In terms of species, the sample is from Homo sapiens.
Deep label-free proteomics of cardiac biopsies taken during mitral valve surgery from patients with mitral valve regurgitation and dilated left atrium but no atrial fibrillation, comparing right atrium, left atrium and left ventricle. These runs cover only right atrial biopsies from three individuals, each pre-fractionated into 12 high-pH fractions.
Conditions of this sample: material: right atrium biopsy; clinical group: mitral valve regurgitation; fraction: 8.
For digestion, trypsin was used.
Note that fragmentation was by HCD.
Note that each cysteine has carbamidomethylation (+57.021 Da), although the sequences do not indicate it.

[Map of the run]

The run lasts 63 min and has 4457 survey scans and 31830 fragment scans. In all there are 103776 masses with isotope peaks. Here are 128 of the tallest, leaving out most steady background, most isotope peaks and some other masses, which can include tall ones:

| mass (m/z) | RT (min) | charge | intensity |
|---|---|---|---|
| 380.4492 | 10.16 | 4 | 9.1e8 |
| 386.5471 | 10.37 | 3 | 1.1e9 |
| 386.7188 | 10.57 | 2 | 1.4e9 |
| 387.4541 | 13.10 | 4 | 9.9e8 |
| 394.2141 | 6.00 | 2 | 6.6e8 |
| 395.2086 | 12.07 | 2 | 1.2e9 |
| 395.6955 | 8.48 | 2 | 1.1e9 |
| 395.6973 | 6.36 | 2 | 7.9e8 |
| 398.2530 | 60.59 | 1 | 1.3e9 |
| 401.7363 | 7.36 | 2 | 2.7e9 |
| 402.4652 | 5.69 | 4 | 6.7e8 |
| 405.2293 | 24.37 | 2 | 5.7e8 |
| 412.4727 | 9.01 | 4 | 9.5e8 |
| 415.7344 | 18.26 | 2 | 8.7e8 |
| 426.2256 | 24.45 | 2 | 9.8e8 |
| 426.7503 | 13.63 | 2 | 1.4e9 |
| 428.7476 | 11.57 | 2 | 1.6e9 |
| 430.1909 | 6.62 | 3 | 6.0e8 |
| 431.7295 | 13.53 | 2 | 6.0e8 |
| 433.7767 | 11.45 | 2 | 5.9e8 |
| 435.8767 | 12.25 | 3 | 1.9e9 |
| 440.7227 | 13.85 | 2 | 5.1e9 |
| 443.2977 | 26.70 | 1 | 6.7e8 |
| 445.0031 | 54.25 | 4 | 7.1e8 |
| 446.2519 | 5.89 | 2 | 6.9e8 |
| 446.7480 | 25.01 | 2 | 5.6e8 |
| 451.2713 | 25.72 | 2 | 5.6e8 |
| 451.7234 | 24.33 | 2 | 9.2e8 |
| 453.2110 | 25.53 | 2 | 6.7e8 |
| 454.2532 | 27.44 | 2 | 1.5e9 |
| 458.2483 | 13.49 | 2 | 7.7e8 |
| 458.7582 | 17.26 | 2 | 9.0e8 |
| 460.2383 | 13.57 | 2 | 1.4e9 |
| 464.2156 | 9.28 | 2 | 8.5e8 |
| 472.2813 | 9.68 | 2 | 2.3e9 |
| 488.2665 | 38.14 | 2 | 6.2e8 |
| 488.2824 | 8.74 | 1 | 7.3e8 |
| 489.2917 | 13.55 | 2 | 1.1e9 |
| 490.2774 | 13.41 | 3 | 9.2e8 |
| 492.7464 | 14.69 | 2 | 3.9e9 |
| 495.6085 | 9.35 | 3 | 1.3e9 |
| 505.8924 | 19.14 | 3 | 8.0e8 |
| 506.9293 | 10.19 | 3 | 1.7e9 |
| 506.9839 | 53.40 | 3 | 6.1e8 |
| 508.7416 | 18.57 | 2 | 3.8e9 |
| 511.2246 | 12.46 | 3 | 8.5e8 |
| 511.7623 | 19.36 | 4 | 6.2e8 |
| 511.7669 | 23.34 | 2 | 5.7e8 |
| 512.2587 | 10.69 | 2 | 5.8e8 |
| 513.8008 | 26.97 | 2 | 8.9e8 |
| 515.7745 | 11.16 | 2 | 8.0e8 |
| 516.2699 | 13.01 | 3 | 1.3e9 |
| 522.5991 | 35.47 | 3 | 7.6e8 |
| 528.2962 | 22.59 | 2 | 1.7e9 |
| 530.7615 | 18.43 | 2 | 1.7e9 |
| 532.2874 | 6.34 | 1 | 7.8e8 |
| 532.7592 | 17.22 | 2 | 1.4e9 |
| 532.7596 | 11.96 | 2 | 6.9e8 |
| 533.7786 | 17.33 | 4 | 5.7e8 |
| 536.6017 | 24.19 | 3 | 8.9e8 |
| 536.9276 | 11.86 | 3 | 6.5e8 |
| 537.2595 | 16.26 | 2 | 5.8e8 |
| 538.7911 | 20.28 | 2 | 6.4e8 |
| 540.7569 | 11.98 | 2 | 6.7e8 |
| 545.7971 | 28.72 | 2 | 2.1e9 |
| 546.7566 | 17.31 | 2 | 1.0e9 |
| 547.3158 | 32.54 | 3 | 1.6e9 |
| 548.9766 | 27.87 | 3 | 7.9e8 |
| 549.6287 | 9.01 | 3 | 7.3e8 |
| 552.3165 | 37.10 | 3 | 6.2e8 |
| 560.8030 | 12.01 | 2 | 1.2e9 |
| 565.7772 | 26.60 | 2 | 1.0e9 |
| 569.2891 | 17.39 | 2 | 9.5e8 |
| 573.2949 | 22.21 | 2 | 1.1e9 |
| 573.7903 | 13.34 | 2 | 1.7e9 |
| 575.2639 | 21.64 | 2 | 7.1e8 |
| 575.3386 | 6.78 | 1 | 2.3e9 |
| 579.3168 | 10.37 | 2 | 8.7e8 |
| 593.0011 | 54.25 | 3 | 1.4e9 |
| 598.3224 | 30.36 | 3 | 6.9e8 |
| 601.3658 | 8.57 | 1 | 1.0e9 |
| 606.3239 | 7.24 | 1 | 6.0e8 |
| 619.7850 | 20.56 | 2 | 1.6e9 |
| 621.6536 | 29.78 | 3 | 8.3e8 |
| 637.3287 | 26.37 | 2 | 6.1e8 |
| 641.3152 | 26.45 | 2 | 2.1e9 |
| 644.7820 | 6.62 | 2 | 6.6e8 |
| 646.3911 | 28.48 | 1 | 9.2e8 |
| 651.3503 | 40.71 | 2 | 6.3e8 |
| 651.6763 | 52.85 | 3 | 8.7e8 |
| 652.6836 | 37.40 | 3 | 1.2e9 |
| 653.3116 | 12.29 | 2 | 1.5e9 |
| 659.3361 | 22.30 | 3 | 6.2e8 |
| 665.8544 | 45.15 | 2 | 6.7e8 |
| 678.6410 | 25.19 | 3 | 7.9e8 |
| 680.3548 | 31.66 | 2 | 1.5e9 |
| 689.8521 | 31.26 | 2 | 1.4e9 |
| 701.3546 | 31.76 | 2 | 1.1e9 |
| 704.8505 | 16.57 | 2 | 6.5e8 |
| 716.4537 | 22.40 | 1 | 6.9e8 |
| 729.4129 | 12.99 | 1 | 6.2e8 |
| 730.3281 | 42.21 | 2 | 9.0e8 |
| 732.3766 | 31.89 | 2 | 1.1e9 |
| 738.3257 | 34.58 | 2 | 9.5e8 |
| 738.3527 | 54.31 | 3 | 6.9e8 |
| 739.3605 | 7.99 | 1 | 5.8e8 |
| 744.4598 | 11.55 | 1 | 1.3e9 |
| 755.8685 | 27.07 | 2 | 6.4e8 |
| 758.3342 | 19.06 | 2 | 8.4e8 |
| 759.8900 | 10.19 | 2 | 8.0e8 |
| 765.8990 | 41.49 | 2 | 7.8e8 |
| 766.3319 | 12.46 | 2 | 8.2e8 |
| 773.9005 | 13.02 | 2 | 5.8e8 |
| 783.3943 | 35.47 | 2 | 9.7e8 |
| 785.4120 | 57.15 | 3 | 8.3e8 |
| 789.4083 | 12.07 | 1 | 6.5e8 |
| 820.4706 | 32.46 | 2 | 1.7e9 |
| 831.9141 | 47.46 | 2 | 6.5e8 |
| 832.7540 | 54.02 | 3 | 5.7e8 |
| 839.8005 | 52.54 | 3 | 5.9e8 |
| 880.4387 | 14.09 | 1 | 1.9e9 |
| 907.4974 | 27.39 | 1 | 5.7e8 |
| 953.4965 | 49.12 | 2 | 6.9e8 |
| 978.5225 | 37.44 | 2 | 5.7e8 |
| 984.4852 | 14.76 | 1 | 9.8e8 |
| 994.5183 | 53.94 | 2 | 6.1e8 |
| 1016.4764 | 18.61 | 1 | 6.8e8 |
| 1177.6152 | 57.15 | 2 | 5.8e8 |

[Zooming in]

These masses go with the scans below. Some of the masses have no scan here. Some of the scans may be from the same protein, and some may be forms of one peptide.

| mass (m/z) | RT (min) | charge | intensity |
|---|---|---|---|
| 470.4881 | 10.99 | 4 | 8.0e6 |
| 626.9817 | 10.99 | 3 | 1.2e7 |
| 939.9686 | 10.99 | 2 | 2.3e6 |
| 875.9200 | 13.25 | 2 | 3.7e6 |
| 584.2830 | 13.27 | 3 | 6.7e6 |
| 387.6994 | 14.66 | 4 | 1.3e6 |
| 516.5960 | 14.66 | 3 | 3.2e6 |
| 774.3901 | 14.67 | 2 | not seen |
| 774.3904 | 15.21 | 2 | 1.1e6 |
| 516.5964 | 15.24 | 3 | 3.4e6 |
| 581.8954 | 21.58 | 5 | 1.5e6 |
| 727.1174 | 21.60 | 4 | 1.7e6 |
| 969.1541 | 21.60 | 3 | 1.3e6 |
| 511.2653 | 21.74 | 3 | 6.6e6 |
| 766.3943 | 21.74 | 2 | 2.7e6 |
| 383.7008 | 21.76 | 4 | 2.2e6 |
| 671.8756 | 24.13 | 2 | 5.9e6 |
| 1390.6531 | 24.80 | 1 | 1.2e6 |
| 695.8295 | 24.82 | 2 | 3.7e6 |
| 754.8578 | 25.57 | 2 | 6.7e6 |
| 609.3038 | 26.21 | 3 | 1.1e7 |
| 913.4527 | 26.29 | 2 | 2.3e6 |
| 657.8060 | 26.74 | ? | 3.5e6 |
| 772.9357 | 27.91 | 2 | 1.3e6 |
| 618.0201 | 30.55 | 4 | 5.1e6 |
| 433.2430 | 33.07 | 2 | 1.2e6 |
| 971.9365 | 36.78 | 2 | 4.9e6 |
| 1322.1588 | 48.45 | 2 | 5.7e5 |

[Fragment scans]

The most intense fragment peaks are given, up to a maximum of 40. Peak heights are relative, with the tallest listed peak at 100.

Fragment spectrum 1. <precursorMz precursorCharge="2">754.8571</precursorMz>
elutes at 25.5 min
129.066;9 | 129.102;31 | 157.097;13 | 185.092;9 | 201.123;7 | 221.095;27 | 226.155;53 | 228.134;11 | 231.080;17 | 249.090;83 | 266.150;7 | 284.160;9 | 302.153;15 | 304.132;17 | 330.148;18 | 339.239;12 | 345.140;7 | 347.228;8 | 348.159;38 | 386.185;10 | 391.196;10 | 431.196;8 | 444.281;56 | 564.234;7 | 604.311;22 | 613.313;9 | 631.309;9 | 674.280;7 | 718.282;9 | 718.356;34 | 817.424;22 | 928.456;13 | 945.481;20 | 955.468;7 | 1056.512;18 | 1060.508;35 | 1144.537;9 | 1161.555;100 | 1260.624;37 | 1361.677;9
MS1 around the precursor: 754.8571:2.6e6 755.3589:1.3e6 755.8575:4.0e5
Proposed peptide: M(ox)TVTDQVNCPKLS [99%]
Source protein: Apolipoprotein D (APOD, P05090)
Ions assigned: 185.092 [b2-CH4SO], 201.123 [y2-H2O], 221.095 [a2], 226.155 [internal-PK], 228.134 [internal-QV], 231.080 [b2-H2O], 249.090 [b2], 284.160 [b3-CH4SO], 330.148 [b3-H2O], 339.239 [internal-PKL], 345.140 [internal-TDQ], 347.228 [y3], 348.159 [b3], 386.185 [internal-CPK], 431.196 [b4-H2O], 444.281 [y4], 564.234 [b5], 604.311 [y5], 674.280 [b6-H2O], 718.356 [y6], 817.424 [y7], 928.456 [y8-NH3], 945.481 [y8], 1060.508 [y9], 1144.537 [y10-NH3], 1161.555 [y10], 1260.624 [y11], 1361.677 [y12]

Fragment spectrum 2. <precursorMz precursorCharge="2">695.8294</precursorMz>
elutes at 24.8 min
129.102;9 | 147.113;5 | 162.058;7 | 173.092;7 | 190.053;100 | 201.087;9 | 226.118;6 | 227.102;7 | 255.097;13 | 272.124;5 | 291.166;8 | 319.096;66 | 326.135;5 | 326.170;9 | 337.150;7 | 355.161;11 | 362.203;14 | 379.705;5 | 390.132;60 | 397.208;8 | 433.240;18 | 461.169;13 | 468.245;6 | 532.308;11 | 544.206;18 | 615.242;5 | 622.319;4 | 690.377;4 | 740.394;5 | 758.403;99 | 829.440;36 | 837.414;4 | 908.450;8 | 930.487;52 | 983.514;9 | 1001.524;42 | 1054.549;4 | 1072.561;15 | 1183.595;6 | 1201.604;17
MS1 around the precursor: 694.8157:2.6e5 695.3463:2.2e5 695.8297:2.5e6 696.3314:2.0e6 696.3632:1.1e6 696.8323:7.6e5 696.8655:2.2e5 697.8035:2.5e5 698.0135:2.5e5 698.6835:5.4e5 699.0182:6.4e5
Proposed peptide: (ac)-M(ox)EAATAPEVAAGSK [99%]
Source protein: Myosin-binding protein H-like (MYBPHL, A2RUH7)
Ions assigned: 129.102 [y1-H2O], 147.113 [y1], 162.058 [a1], 173.092 [internal-AT], 190.053 [b1], 201.087 [internal-EA], 227.102 [internal-PE], 255.097 [b2-CH4SO], 272.124 [internal-EAA], 291.166 [y3], 319.096 [b2], 326.135 [b3-CH4SO], 326.170 [internal-PEV], 362.203 [y4], 379.705 [y8 2+], 390.132 [b3], 397.208 [internal-APEV], 433.240 [y5], 461.169 [b4], 468.245 [internal-PEVAA], 532.308 [y6], 544.206 [b5-H2O], 615.242 [b6-H2O], 740.394 [y8-H2O], 758.403 [y8], 829.440 [y9], 930.487 [y10], 983.514 [y11-H2O], 1001.524 [y11], 1054.549 [y12-H2O], 1072.561 [y12], 1183.595 [y13-H2O], 1201.604 [y13]

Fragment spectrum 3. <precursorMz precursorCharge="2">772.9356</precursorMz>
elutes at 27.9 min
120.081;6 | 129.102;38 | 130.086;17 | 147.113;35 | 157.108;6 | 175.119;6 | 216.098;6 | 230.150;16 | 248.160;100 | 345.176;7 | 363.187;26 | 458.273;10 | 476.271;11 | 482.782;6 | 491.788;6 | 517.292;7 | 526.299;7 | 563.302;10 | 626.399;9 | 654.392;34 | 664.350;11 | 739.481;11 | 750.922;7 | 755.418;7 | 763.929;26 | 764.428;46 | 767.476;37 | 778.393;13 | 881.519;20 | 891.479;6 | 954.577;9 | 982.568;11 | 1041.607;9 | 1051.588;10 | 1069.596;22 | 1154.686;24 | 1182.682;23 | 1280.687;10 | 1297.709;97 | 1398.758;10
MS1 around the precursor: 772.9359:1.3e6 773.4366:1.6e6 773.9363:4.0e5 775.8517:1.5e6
Proposed peptide: RLTSPVINTSLDTK [99%]
Source protein: Ankyrin repeat domain-containing protein 13A (ANKRD13A, Q8IZ07)
Ions assigned: 129.102 [y1-H2O], 130.086 [y1-NH3], 147.113 [y1], 216.098 [internal-NT], 230.150 [y2-H2O], 248.160 [y2], 345.176 [y3-H2O], 363.187 [y3], 458.273 [b4], 476.271 [y4], 482.782 [b9-H2O 2+], 491.788 [b9 2+], 526.299 [b10-H2O 2+], 563.302 [y5], 626.399 [a6], 654.392 [b6], 664.350 [y6], 739.481 [a7], 763.929 [parent-H2O 2+], 764.428 [parent-NH3 2+], 767.476 [b7], 778.393 [y7], 881.519 [b8], 891.479 [y8], 954.577 [a9], 982.568 [b9], 1041.607 [a10], 1051.588 [b10-H2O], 1069.596 [b10], 1154.686 [a11], 1182.682 [b11], 1280.687 [b12-NH3], 1297.709 [b12], 1398.758 [b13]

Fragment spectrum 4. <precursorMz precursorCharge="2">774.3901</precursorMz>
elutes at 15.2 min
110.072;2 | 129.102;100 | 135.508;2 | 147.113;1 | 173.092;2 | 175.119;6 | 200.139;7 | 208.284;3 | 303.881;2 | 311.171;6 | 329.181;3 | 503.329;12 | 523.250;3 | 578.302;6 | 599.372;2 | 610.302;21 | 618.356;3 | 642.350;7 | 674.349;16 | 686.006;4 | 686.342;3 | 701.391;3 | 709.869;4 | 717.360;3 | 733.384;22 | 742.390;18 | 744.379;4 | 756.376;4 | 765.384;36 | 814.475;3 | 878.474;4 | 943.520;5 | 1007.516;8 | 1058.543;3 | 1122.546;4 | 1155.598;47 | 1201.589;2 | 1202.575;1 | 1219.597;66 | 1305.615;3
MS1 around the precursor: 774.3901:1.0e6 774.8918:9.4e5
Proposed peptide: EAKPDELM(ox)DSKLR [99%]
Source protein: Vesicle-associated membrane protein-associated protein A (VAPA, Q9P0L0)
Ions assigned: 173.092 [a2], 175.119 [y1], 200.139 [internal-AK], 311.171 [b3-H2O], 329.181 [b3], 503.329 [y4], 523.250 [b5-H2O], 578.302 [y10-CH4SO 2+], 610.302 [y10 2+], 618.356 [y5], 642.350 [y11-CH4SO 2+], 674.349 [y11 2+], 701.391 [y6-CH4SO], 709.869 [y12 2+], 742.390 [parent-CH4SO 2+], 765.384 [y6], 814.475 [y7-CH4SO], 878.474 [y7], 943.520 [y8-CH4SO], 1007.516 [y8], 1058.543 [y9-CH4SO], 1122.546 [y9], 1155.598 [y10-CH4SO], 1201.589 [y10-H2O], 1202.575 [y10-NH3], 1219.597 [y10]

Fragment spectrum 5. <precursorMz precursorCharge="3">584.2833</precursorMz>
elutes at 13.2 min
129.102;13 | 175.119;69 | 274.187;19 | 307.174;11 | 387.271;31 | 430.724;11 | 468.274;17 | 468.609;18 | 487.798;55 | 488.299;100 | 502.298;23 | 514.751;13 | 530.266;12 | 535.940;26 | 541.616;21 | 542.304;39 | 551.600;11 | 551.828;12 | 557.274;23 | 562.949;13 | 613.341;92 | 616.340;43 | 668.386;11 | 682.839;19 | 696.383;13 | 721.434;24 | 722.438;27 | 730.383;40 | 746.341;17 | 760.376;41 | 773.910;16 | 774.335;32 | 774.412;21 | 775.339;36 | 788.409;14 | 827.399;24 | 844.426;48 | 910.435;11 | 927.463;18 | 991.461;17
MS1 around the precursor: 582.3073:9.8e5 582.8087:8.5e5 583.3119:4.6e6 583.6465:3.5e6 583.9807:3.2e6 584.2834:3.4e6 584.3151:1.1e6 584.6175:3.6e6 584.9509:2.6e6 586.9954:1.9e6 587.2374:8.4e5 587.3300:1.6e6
Proposed peptide: LRASNAM(ox)M(ox)NNNDLVR [99%]
Source protein: Tropomodulin-1 (TMOD1, P28289)
Ions assigned: 175.119 [y1], 274.187 [y2], 307.174 [b6 2+], 387.271 [y3], 502.298 [y4], 542.304 [b5], 562.949 [parent-CH4SO 3+], 613.341 [b6], 616.340 [y5], 730.383 [y6], 760.376 [b7], 827.399 [y7-NH3], 844.426 [y7], 927.463 [y8-CH4SO], 991.461 [y8]

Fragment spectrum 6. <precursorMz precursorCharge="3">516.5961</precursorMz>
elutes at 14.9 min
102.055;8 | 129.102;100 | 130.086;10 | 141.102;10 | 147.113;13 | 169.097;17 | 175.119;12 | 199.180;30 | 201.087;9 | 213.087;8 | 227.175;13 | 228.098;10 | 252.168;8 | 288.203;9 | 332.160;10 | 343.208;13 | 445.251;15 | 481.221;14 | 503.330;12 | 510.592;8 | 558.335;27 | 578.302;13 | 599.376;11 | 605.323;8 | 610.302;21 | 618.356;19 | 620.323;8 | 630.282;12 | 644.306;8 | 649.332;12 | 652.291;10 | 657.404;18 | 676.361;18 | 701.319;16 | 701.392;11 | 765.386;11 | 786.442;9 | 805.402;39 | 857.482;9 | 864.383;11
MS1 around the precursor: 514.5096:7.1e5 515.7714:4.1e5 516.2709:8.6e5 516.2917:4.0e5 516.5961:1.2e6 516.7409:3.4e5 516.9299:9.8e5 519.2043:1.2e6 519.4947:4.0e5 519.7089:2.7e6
Proposed peptide: EAKPEDLM(ox)DSKLR [45%] / EAKPDELM(ox)DSKLR [45%]
More than one sequence is compatible with the scan.
Ions assigned (top candidate): 102.055 [a1], 175.119 [y1], 201.087 [b2], 252.168 [y4 2+], 288.203 [y2], 503.330 [y4], 510.592 [parent-H2O 3+], 578.302 [y10-CH4SO 2+], 610.302 [y10 2+], 618.356 [y5], 652.291 [b6-H2O], 701.392 [y6-CH4SO], 765.386 [y6]

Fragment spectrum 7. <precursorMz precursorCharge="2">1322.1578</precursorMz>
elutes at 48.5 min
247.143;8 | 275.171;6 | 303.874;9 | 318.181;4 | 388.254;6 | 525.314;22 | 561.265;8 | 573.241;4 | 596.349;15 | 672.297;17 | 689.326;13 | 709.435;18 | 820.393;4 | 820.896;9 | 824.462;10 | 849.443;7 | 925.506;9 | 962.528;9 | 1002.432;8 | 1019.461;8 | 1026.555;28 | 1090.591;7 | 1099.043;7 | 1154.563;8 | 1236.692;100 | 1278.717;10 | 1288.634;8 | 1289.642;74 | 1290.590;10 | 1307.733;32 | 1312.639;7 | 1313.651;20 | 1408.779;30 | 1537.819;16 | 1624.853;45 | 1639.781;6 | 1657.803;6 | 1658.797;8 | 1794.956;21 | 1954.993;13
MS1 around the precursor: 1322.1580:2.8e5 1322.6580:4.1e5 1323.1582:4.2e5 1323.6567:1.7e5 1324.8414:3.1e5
Proposed peptide: VFAENQCGLSETAPITTDLAHIQK [99%]
Source protein: Myosin-binding protein H-like (MYBPHL, A2RUH7)
Ions assigned: 247.143 [b2], 275.171 [y2], 318.181 [b3], 388.254 [y3], 525.314 [y4], 561.265 [b5], 596.349 [y5], 672.297 [b6-NH3], 689.326 [b6], 709.435 [y6], 824.462 [y7], 925.506 [y8], 1002.432 [b9-NH3], 1019.461 [b9], 1026.555 [y9], 1099.043 [y20 2+], 1154.563 [y21-H2O 2+], 1236.692 [y11], 1307.733 [y12], 1313.651 [parent-NH3 2+], 1408.779 [y13], 1537.819 [y14], 1624.853 [y15], 1794.956 [y17], 1954.993 [y18]

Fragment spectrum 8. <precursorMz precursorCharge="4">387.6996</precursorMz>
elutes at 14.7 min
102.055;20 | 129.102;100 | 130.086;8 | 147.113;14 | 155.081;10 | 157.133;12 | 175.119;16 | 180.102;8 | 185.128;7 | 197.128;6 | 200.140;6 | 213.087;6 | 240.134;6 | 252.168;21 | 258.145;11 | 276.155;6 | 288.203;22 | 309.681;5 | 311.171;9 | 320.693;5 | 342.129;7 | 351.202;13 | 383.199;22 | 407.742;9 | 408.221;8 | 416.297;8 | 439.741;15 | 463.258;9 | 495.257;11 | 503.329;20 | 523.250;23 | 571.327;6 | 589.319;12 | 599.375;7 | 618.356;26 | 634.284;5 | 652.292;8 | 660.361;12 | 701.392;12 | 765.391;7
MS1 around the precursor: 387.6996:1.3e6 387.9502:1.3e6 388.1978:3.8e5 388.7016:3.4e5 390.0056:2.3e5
Same neutral mass as scan 4, at another charge. The peaks in common include that scan's y1, y4, y5 and y6.
Proposed peptide: EAKPDELM(ox)DSKLR [85%] / EAKPEDLM(ox)DSKLR [10%]
More than one sequence is compatible with the scan.
Source protein: Vesicle-associated membrane protein-associated protein A (VAPA, Q9P0L0)
Ions assigned (top candidate): 102.055 [a1], 175.119 [y1], 200.140 [y3-NH3 2+], 213.087 [internal-PD], 252.168 [y4 2+], 288.203 [y2], 309.681 [y5 2+], 311.171 [b3-H2O], 342.129 [internal-PDE], 351.202 [y6-CH4SO 2+], 383.199 [y6 2+], 407.742 [y7-CH4SO 2+], 408.221 [b4-H2O], 416.297 [y3], 439.741 [y7 2+], 495.257 [y8-H2O 2+], 503.329 [y4], 523.250 [b5-H2O], 618.356 [y5], 652.292 [b6-H2O], 701.392 [y6-CH4SO], 765.391 [y6]

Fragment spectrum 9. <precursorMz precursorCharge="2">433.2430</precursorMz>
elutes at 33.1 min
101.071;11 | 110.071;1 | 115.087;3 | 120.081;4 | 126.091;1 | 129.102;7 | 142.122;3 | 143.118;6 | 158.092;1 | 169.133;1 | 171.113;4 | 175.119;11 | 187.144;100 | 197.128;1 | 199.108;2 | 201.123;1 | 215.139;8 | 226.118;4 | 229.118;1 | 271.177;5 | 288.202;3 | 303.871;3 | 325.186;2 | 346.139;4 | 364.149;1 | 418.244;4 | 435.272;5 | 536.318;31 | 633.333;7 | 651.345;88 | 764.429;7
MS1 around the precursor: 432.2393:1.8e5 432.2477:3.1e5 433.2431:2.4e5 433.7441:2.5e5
Proposed peptide: TLDTFLR [99%]
Source protein: Transmembrane protein 209 (TMEM209, Q96SK2)
Ions assigned: 120.081 [Imm-F], 158.092 [y1-NH3], 175.119 [y1], 187.144 [a2], 197.128 [b2-H2O], 201.123 [internal-LD-CO], 215.139 [b2], 229.118 [internal-LD], 271.177 [y2-NH3], 288.202 [y2], 346.139 [internal-DTF-H2O], 364.149 [internal-DTF], 418.244 [y3-NH3], 435.272 [y3], 536.318 [y4], 633.333 [y5-H2O], 651.345 [y5], 764.429 [y6]

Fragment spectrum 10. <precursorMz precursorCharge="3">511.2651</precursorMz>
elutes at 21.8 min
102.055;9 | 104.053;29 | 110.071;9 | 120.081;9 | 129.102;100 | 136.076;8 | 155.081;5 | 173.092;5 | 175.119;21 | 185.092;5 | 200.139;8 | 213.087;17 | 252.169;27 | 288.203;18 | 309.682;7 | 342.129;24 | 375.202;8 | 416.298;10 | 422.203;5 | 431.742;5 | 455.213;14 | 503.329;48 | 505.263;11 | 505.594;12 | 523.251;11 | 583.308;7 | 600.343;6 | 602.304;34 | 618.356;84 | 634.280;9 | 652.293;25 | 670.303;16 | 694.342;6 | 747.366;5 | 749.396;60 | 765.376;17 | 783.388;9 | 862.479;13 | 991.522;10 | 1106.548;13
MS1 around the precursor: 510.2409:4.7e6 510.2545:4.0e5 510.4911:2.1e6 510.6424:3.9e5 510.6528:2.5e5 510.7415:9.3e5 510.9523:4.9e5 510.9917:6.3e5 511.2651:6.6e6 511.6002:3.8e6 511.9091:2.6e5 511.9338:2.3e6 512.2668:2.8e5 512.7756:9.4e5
Relative to scan 4, this peptide measures about 15.99 Da lighter. Shared peaks include scan 4's y1, y4 and y5. Moved by the same mass, divided by the ion's charge: scan 4's y6 to 749.396, y7 to 862.479, y8 to 991.522, y9 to 1106.548, y10 2+ to 602.304.
Proposed peptide: EAKPDELMDSKLR [98%]
Source protein: Vesicle-associated membrane protein-associated protein A (VAPA, Q9P0L0)
Ions assigned: 102.055 [a1], 104.053 [Imm-M], 173.092 [a2], 175.119 [y1], 185.092 [internal-PD-CO], 200.139 [y3-NH3 2+], 213.087 [internal-PD], 252.169 [y4 2+], 288.203 [y2], 309.682 [y5 2+], 342.129 [internal-PDE], 375.202 [y6 2+], 416.298 [y3], 431.742 [y7 2+], 455.213 [internal-PDEL], 503.329 [y4], 505.263 [parent-H2O 3+], 505.594 [parent-H2O 3+ iso1], 523.251 [b5-H2O], 600.343 [y5-H2O], 602.304 [y10 2+], 618.356 [y5], 652.293 [b6-H2O], 670.303 [b6], 749.396 [y6], 765.376 [b7-H2O], 783.388 [b7], 862.479 [y7], 991.522 [y8], 1106.548 [y9]

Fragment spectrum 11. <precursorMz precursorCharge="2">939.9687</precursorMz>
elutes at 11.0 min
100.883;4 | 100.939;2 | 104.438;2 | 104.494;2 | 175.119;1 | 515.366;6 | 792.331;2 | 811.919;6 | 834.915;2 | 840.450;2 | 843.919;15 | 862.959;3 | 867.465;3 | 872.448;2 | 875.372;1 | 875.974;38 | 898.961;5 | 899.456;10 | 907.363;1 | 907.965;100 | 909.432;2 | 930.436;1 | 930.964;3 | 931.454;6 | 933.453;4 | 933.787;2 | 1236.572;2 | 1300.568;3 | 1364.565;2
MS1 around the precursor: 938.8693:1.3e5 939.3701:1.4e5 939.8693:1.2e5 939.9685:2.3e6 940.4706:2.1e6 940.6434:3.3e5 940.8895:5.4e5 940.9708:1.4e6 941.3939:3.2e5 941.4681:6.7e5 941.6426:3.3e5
Proposed peptide: LRASNAM(ox)M(ox)NNNDLVRK [60%]
Source protein: Tropomodulin-1 (TMOD1, P28289), if the peptide is right
Ions assigned: 515.366 [y4], 907.965 [parent-CH4SO 2+], 930.964 [parent-H2O 2+], 931.454 [parent-NH3 2+], 1300.568 [b12-CH4SO], 1364.565 [b12]

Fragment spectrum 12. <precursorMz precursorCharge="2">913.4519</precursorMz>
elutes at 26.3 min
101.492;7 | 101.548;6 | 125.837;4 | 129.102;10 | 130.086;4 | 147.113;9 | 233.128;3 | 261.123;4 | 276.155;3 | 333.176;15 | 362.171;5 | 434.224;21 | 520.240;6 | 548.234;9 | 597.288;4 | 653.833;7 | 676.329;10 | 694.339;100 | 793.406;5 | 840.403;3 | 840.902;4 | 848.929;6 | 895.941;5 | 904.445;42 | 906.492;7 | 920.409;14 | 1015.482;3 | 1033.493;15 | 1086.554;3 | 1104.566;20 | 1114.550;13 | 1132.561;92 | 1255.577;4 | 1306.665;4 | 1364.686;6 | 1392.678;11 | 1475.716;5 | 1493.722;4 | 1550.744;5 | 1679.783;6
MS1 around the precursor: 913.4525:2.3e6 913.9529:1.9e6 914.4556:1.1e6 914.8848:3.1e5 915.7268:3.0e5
Proposed peptide: EFKDREDLVPYTGEK [99%]
Source protein: Tropomodulin-1 (TMOD1, P28289)
Ions assigned: 129.102 [y1-H2O], 130.086 [y1-NH3], 147.113 [y1], 233.128 [internal-PY-CO], 261.123 [internal-PY], 276.155 [y2], 333.176 [y3], 362.171 [internal-PYT], 434.224 [y4], 520.240 [b4], 548.234 [internal-PYTGE], 597.288 [y5], 653.833 [y11 2+], 694.339 [y6], 793.406 [y7], 840.403 [b14 2+], 840.902 [b14 2+ iso1], 848.929 [y14 2+], 904.445 [parent-H2O 2+], 906.492 [y8], 920.409 [b7], 1015.482 [b8-H2O], 1033.493 [b8], 1104.566 [a9], 1114.550 [b9-H2O], 1132.561 [b9], 1306.665 [y11], 1364.686 [a11], 1392.678 [b11], 1475.716 [b12-H2O], 1493.722 [b12], 1550.744 [b13], 1679.783 [b14]

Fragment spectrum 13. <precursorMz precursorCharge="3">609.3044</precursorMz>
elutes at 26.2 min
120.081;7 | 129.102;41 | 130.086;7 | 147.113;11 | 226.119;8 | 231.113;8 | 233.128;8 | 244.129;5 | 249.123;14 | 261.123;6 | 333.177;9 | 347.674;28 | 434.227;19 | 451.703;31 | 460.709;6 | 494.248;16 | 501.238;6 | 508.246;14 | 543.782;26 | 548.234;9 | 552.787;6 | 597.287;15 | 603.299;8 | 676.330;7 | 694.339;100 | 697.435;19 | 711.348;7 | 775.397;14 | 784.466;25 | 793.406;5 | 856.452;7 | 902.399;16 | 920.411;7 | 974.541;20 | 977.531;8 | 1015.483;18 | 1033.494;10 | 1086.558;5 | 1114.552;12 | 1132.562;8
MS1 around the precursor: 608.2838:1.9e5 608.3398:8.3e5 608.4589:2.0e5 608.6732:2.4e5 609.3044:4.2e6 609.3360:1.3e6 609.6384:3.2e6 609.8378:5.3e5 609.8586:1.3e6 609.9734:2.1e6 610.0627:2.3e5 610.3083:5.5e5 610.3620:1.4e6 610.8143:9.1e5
Same neutral mass as scan 12, at another charge and at about the same time. The peaks in common include scan 12's b8, b9, y1, y3, y4, y5, y6 and y7.
Proposed peptide: EFKDREDLVPYTGEK [99%]
Source protein: Tropomodulin-1 (TMOD1, P28289)
Ions assigned: 120.081 [Imm-F], 129.102 [y1-H2O], 130.086 [y1-NH3], 147.113 [y1], 233.128 [internal-PY-CO], 244.129 [internal-KD], 249.123 [a2], 261.123 [internal-PY], 333.177 [y3], 347.674 [y6 2+], 434.227 [y4], 451.703 [b7-H2O 2+], 460.709 [b7 2+], 508.246 [b8-H2O 2+], 548.234 [internal-PYTGE], 597.287 [y5], 603.299 [parent-H2O 3+], 694.339 [y6], 711.348 [y12 2+], 775.397 [y13 2+], 793.406 [y7], 902.399 [b7-H2O], 920.411 [b7], 1015.483 [b8-H2O], 1033.494 [b8], 1114.552 [b9-H2O], 1132.562 [b9]

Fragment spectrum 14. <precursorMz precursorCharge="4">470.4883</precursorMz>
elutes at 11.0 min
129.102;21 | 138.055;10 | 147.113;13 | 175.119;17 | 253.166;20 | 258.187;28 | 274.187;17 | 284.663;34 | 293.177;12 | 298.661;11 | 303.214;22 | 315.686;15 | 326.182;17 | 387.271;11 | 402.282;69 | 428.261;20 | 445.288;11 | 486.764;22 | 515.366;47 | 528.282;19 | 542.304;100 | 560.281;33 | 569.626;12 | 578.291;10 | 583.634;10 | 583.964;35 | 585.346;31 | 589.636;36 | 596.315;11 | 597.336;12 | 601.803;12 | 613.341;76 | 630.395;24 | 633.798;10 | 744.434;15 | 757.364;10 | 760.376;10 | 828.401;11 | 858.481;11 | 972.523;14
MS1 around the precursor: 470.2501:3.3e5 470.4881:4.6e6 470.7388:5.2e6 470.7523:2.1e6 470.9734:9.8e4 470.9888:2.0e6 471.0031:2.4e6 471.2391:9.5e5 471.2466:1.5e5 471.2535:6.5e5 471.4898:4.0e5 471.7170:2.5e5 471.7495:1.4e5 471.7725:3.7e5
Against scan 5, this peptide measures about 128.10 Da heavier. Recurring here: scan 5's b5, b6 and b7. Moved by the same mass: that scan's y1 to 303.214 (y2 here), y2 to 402.282 (y3 here), y3 to 515.366 (y4 here), y4 to 630.395 (y5 here), y5 to 744.434 (y6 here).
Proposed peptide: LRASNAM(ox)M(ox)NNNDLVRK [99%]
Source protein: Tropomodulin-1 (TMOD1, P28289)
Ions assigned: 129.102 [y1-H2O], 147.113 [y1], 253.166 [b2-NH3], 258.187 [y4 2+], 298.661 [b6-NH3 2+], 303.214 [y2], 402.282 [y3], 428.261 [b4], 486.764 [y8 2+], 515.366 [y4], 528.282 [y9-CH4SO 2+], 542.304 [b5], 560.281 [y9 2+], 585.346 [a6], 596.315 [b6-NH3], 601.803 [y10-CH4SO 2+], 613.341 [b6], 630.395 [y5], 633.798 [y10 2+], 744.434 [y6], 760.376 [b7], 858.481 [y7], 972.523 [y8]

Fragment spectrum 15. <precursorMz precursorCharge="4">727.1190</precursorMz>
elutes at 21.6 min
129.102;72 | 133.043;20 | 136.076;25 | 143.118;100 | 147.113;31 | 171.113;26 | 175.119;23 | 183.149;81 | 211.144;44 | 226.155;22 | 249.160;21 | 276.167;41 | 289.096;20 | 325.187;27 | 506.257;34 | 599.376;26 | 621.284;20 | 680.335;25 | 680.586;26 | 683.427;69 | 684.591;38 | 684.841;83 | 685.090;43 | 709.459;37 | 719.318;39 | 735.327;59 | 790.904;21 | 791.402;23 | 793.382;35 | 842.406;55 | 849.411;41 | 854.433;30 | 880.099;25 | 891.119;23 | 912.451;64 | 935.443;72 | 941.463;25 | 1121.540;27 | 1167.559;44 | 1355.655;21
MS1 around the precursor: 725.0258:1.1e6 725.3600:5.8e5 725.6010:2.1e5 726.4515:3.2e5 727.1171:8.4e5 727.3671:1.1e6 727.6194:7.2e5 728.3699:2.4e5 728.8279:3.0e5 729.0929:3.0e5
Proposed peptide: AVPLNASKQDGPM(ox)PKPHSVSLNDTETR [99%]
Source protein: Vesicle-associated membrane protein-associated protein A (VAPA, Q9P0L0)
Ions assigned: 143.118 [a2], 171.113 [b2], 175.119 [y1], 276.167 [y2], 325.187 [internal-PLN], 506.257 [y4], 621.284 [y5], 684.591 [y25 4+], 684.841 [y25 4+ iso1], 685.090 [y25 4+ iso2], 735.327 [y6], 790.904 [y14 2+], 791.402 [y14 2+ iso1], 842.406 [y23 3+], 880.099 [y24 3+], 912.451 [y25 3+], 935.443 [y8], 941.463 [y17 2+], 1121.540 [y10], 1355.655 [y12]

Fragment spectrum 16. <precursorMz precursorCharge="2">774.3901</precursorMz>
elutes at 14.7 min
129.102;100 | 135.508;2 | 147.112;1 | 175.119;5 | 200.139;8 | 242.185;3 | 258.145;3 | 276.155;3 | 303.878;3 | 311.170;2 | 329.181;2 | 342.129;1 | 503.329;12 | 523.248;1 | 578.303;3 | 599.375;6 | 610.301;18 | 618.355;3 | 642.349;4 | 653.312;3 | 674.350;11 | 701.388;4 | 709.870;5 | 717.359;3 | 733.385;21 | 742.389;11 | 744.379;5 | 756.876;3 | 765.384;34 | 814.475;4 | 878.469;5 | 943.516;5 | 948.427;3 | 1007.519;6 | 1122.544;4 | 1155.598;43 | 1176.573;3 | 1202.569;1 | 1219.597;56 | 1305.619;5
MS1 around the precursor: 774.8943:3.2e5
The same precursor as scan 4. The peaks in common include scan 4's y6, y7, y8, y9, y10, y10 2+, y11 2+ and y12 2+.
Proposed peptide: EAKPDELM(ox)DSKLR [99%]
Source protein: Vesicle-associated membrane protein-associated protein A (VAPA, Q9P0L0)
Ions assigned: 175.119 [y1], 311.170 [b3-H2O], 329.181 [b3], 342.129 [internal-PDE], 503.329 [y4], 523.248 [b5-H2O], 578.303 [y10-CH4SO 2+], 610.301 [y10 2+], 618.355 [y5], 642.349 [y11-CH4SO 2+], 674.350 [y11 2+], 701.388 [y6-CH4SO], 709.870 [y12 2+], 742.389 [parent-CH4SO 2+], 765.384 [y6], 814.475 [y7-CH4SO], 878.469 [y7], 943.516 [y8-CH4SO], 1007.519 [y8], 1122.544 [y9], 1155.598 [y10-CH4SO], 1202.569 [y10-NH3], 1219.597 [y10]

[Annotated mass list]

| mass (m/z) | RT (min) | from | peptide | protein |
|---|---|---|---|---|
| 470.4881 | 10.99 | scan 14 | LRASNAM(ox)M(ox)NNNDLVRK | TMOD1 |
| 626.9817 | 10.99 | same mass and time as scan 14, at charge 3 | LRASNAM(ox)M(ox)NNNDLVRK | TMOD1 |
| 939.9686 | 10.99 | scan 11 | LRASNAM(ox)M(ox)NNNDLVRK (uncertain) | TMOD1, if the peptide is right |
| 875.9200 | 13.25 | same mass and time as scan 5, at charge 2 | LRASNAM(ox)M(ox)NNNDLVR | TMOD1 |
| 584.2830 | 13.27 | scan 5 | LRASNAM(ox)M(ox)NNNDLVR | TMOD1 |
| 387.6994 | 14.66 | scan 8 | EAKPDELM(ox)DSKLR | VAPA |
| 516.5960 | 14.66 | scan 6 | EAKPEDLM(ox)DSKLR (only a guess) | - |
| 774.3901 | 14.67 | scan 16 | EAKPDELM(ox)DSKLR | VAPA |
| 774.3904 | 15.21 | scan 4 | EAKPDELM(ox)DSKLR | VAPA |
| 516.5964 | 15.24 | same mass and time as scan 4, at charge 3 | EAKPDELM(ox)DSKLR | VAPA |
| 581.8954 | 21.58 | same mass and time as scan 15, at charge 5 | AVPLNASKQDGPM(ox)PKPHSVSLNDTETR | VAPA |
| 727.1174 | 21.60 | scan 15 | AVPLNASKQDGPM(ox)PKPHSVSLNDTETR | VAPA |
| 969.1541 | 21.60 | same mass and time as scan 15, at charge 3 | AVPLNASKQDGPM(ox)PKPHSVSLNDTETR | VAPA |
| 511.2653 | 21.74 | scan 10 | EAKPDELMDSKLR | VAPA |
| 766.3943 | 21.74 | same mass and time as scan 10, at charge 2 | EAKPDELMDSKLR | VAPA |
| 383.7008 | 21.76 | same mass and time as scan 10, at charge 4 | EAKPDELMDSKLR | VAPA |
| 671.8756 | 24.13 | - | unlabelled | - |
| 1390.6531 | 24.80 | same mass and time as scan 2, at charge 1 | (ac)-M(ox)EAATAPEVAAGSK | MYBPHL |
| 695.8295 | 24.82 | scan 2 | (ac)-M(ox)EAATAPEVAAGSK | MYBPHL |
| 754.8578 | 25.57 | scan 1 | M(ox)TVTDQVNCPKLS | APOD |
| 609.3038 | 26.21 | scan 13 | EFKDREDLVPYTGEK | TMOD1 |
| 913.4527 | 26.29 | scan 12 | EFKDREDLVPYTGEK | TMOD1 |
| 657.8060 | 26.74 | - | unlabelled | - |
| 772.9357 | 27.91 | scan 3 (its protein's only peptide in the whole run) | RLTSPVINTSLDTK | ANKRD13A (rests on one peptide) |
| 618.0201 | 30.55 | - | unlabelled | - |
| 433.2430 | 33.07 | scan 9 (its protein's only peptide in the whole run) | TLDTFLR | TMEM209 (rests on one peptide) |
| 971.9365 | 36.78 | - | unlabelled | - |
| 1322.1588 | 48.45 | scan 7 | VFAENQCGLSETAPITTDLAHIQK | MYBPHL |

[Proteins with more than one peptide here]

- Scans 2 and 7: 2 peptides of Myosin-binding protein H-like (MYBPHL, A2RUH7). These scans cover residues 1-14 and 219-242 of its 354 residues.
- Scans 4, 8, 10, 15 and 16: 2 peptides of Vesicle-associated membrane protein-associated protein A (VAPA, Q9P0L0). These scans cover residues 115-127 and 147-173 of its 249 residues.
- Scans 5, 12, 13 and 14: 3 peptides of Tropomodulin-1 (TMOD1, P28289). These scans cover residues 77-91 and 326-341 of its 359 residues. Scan 11 may belong here too.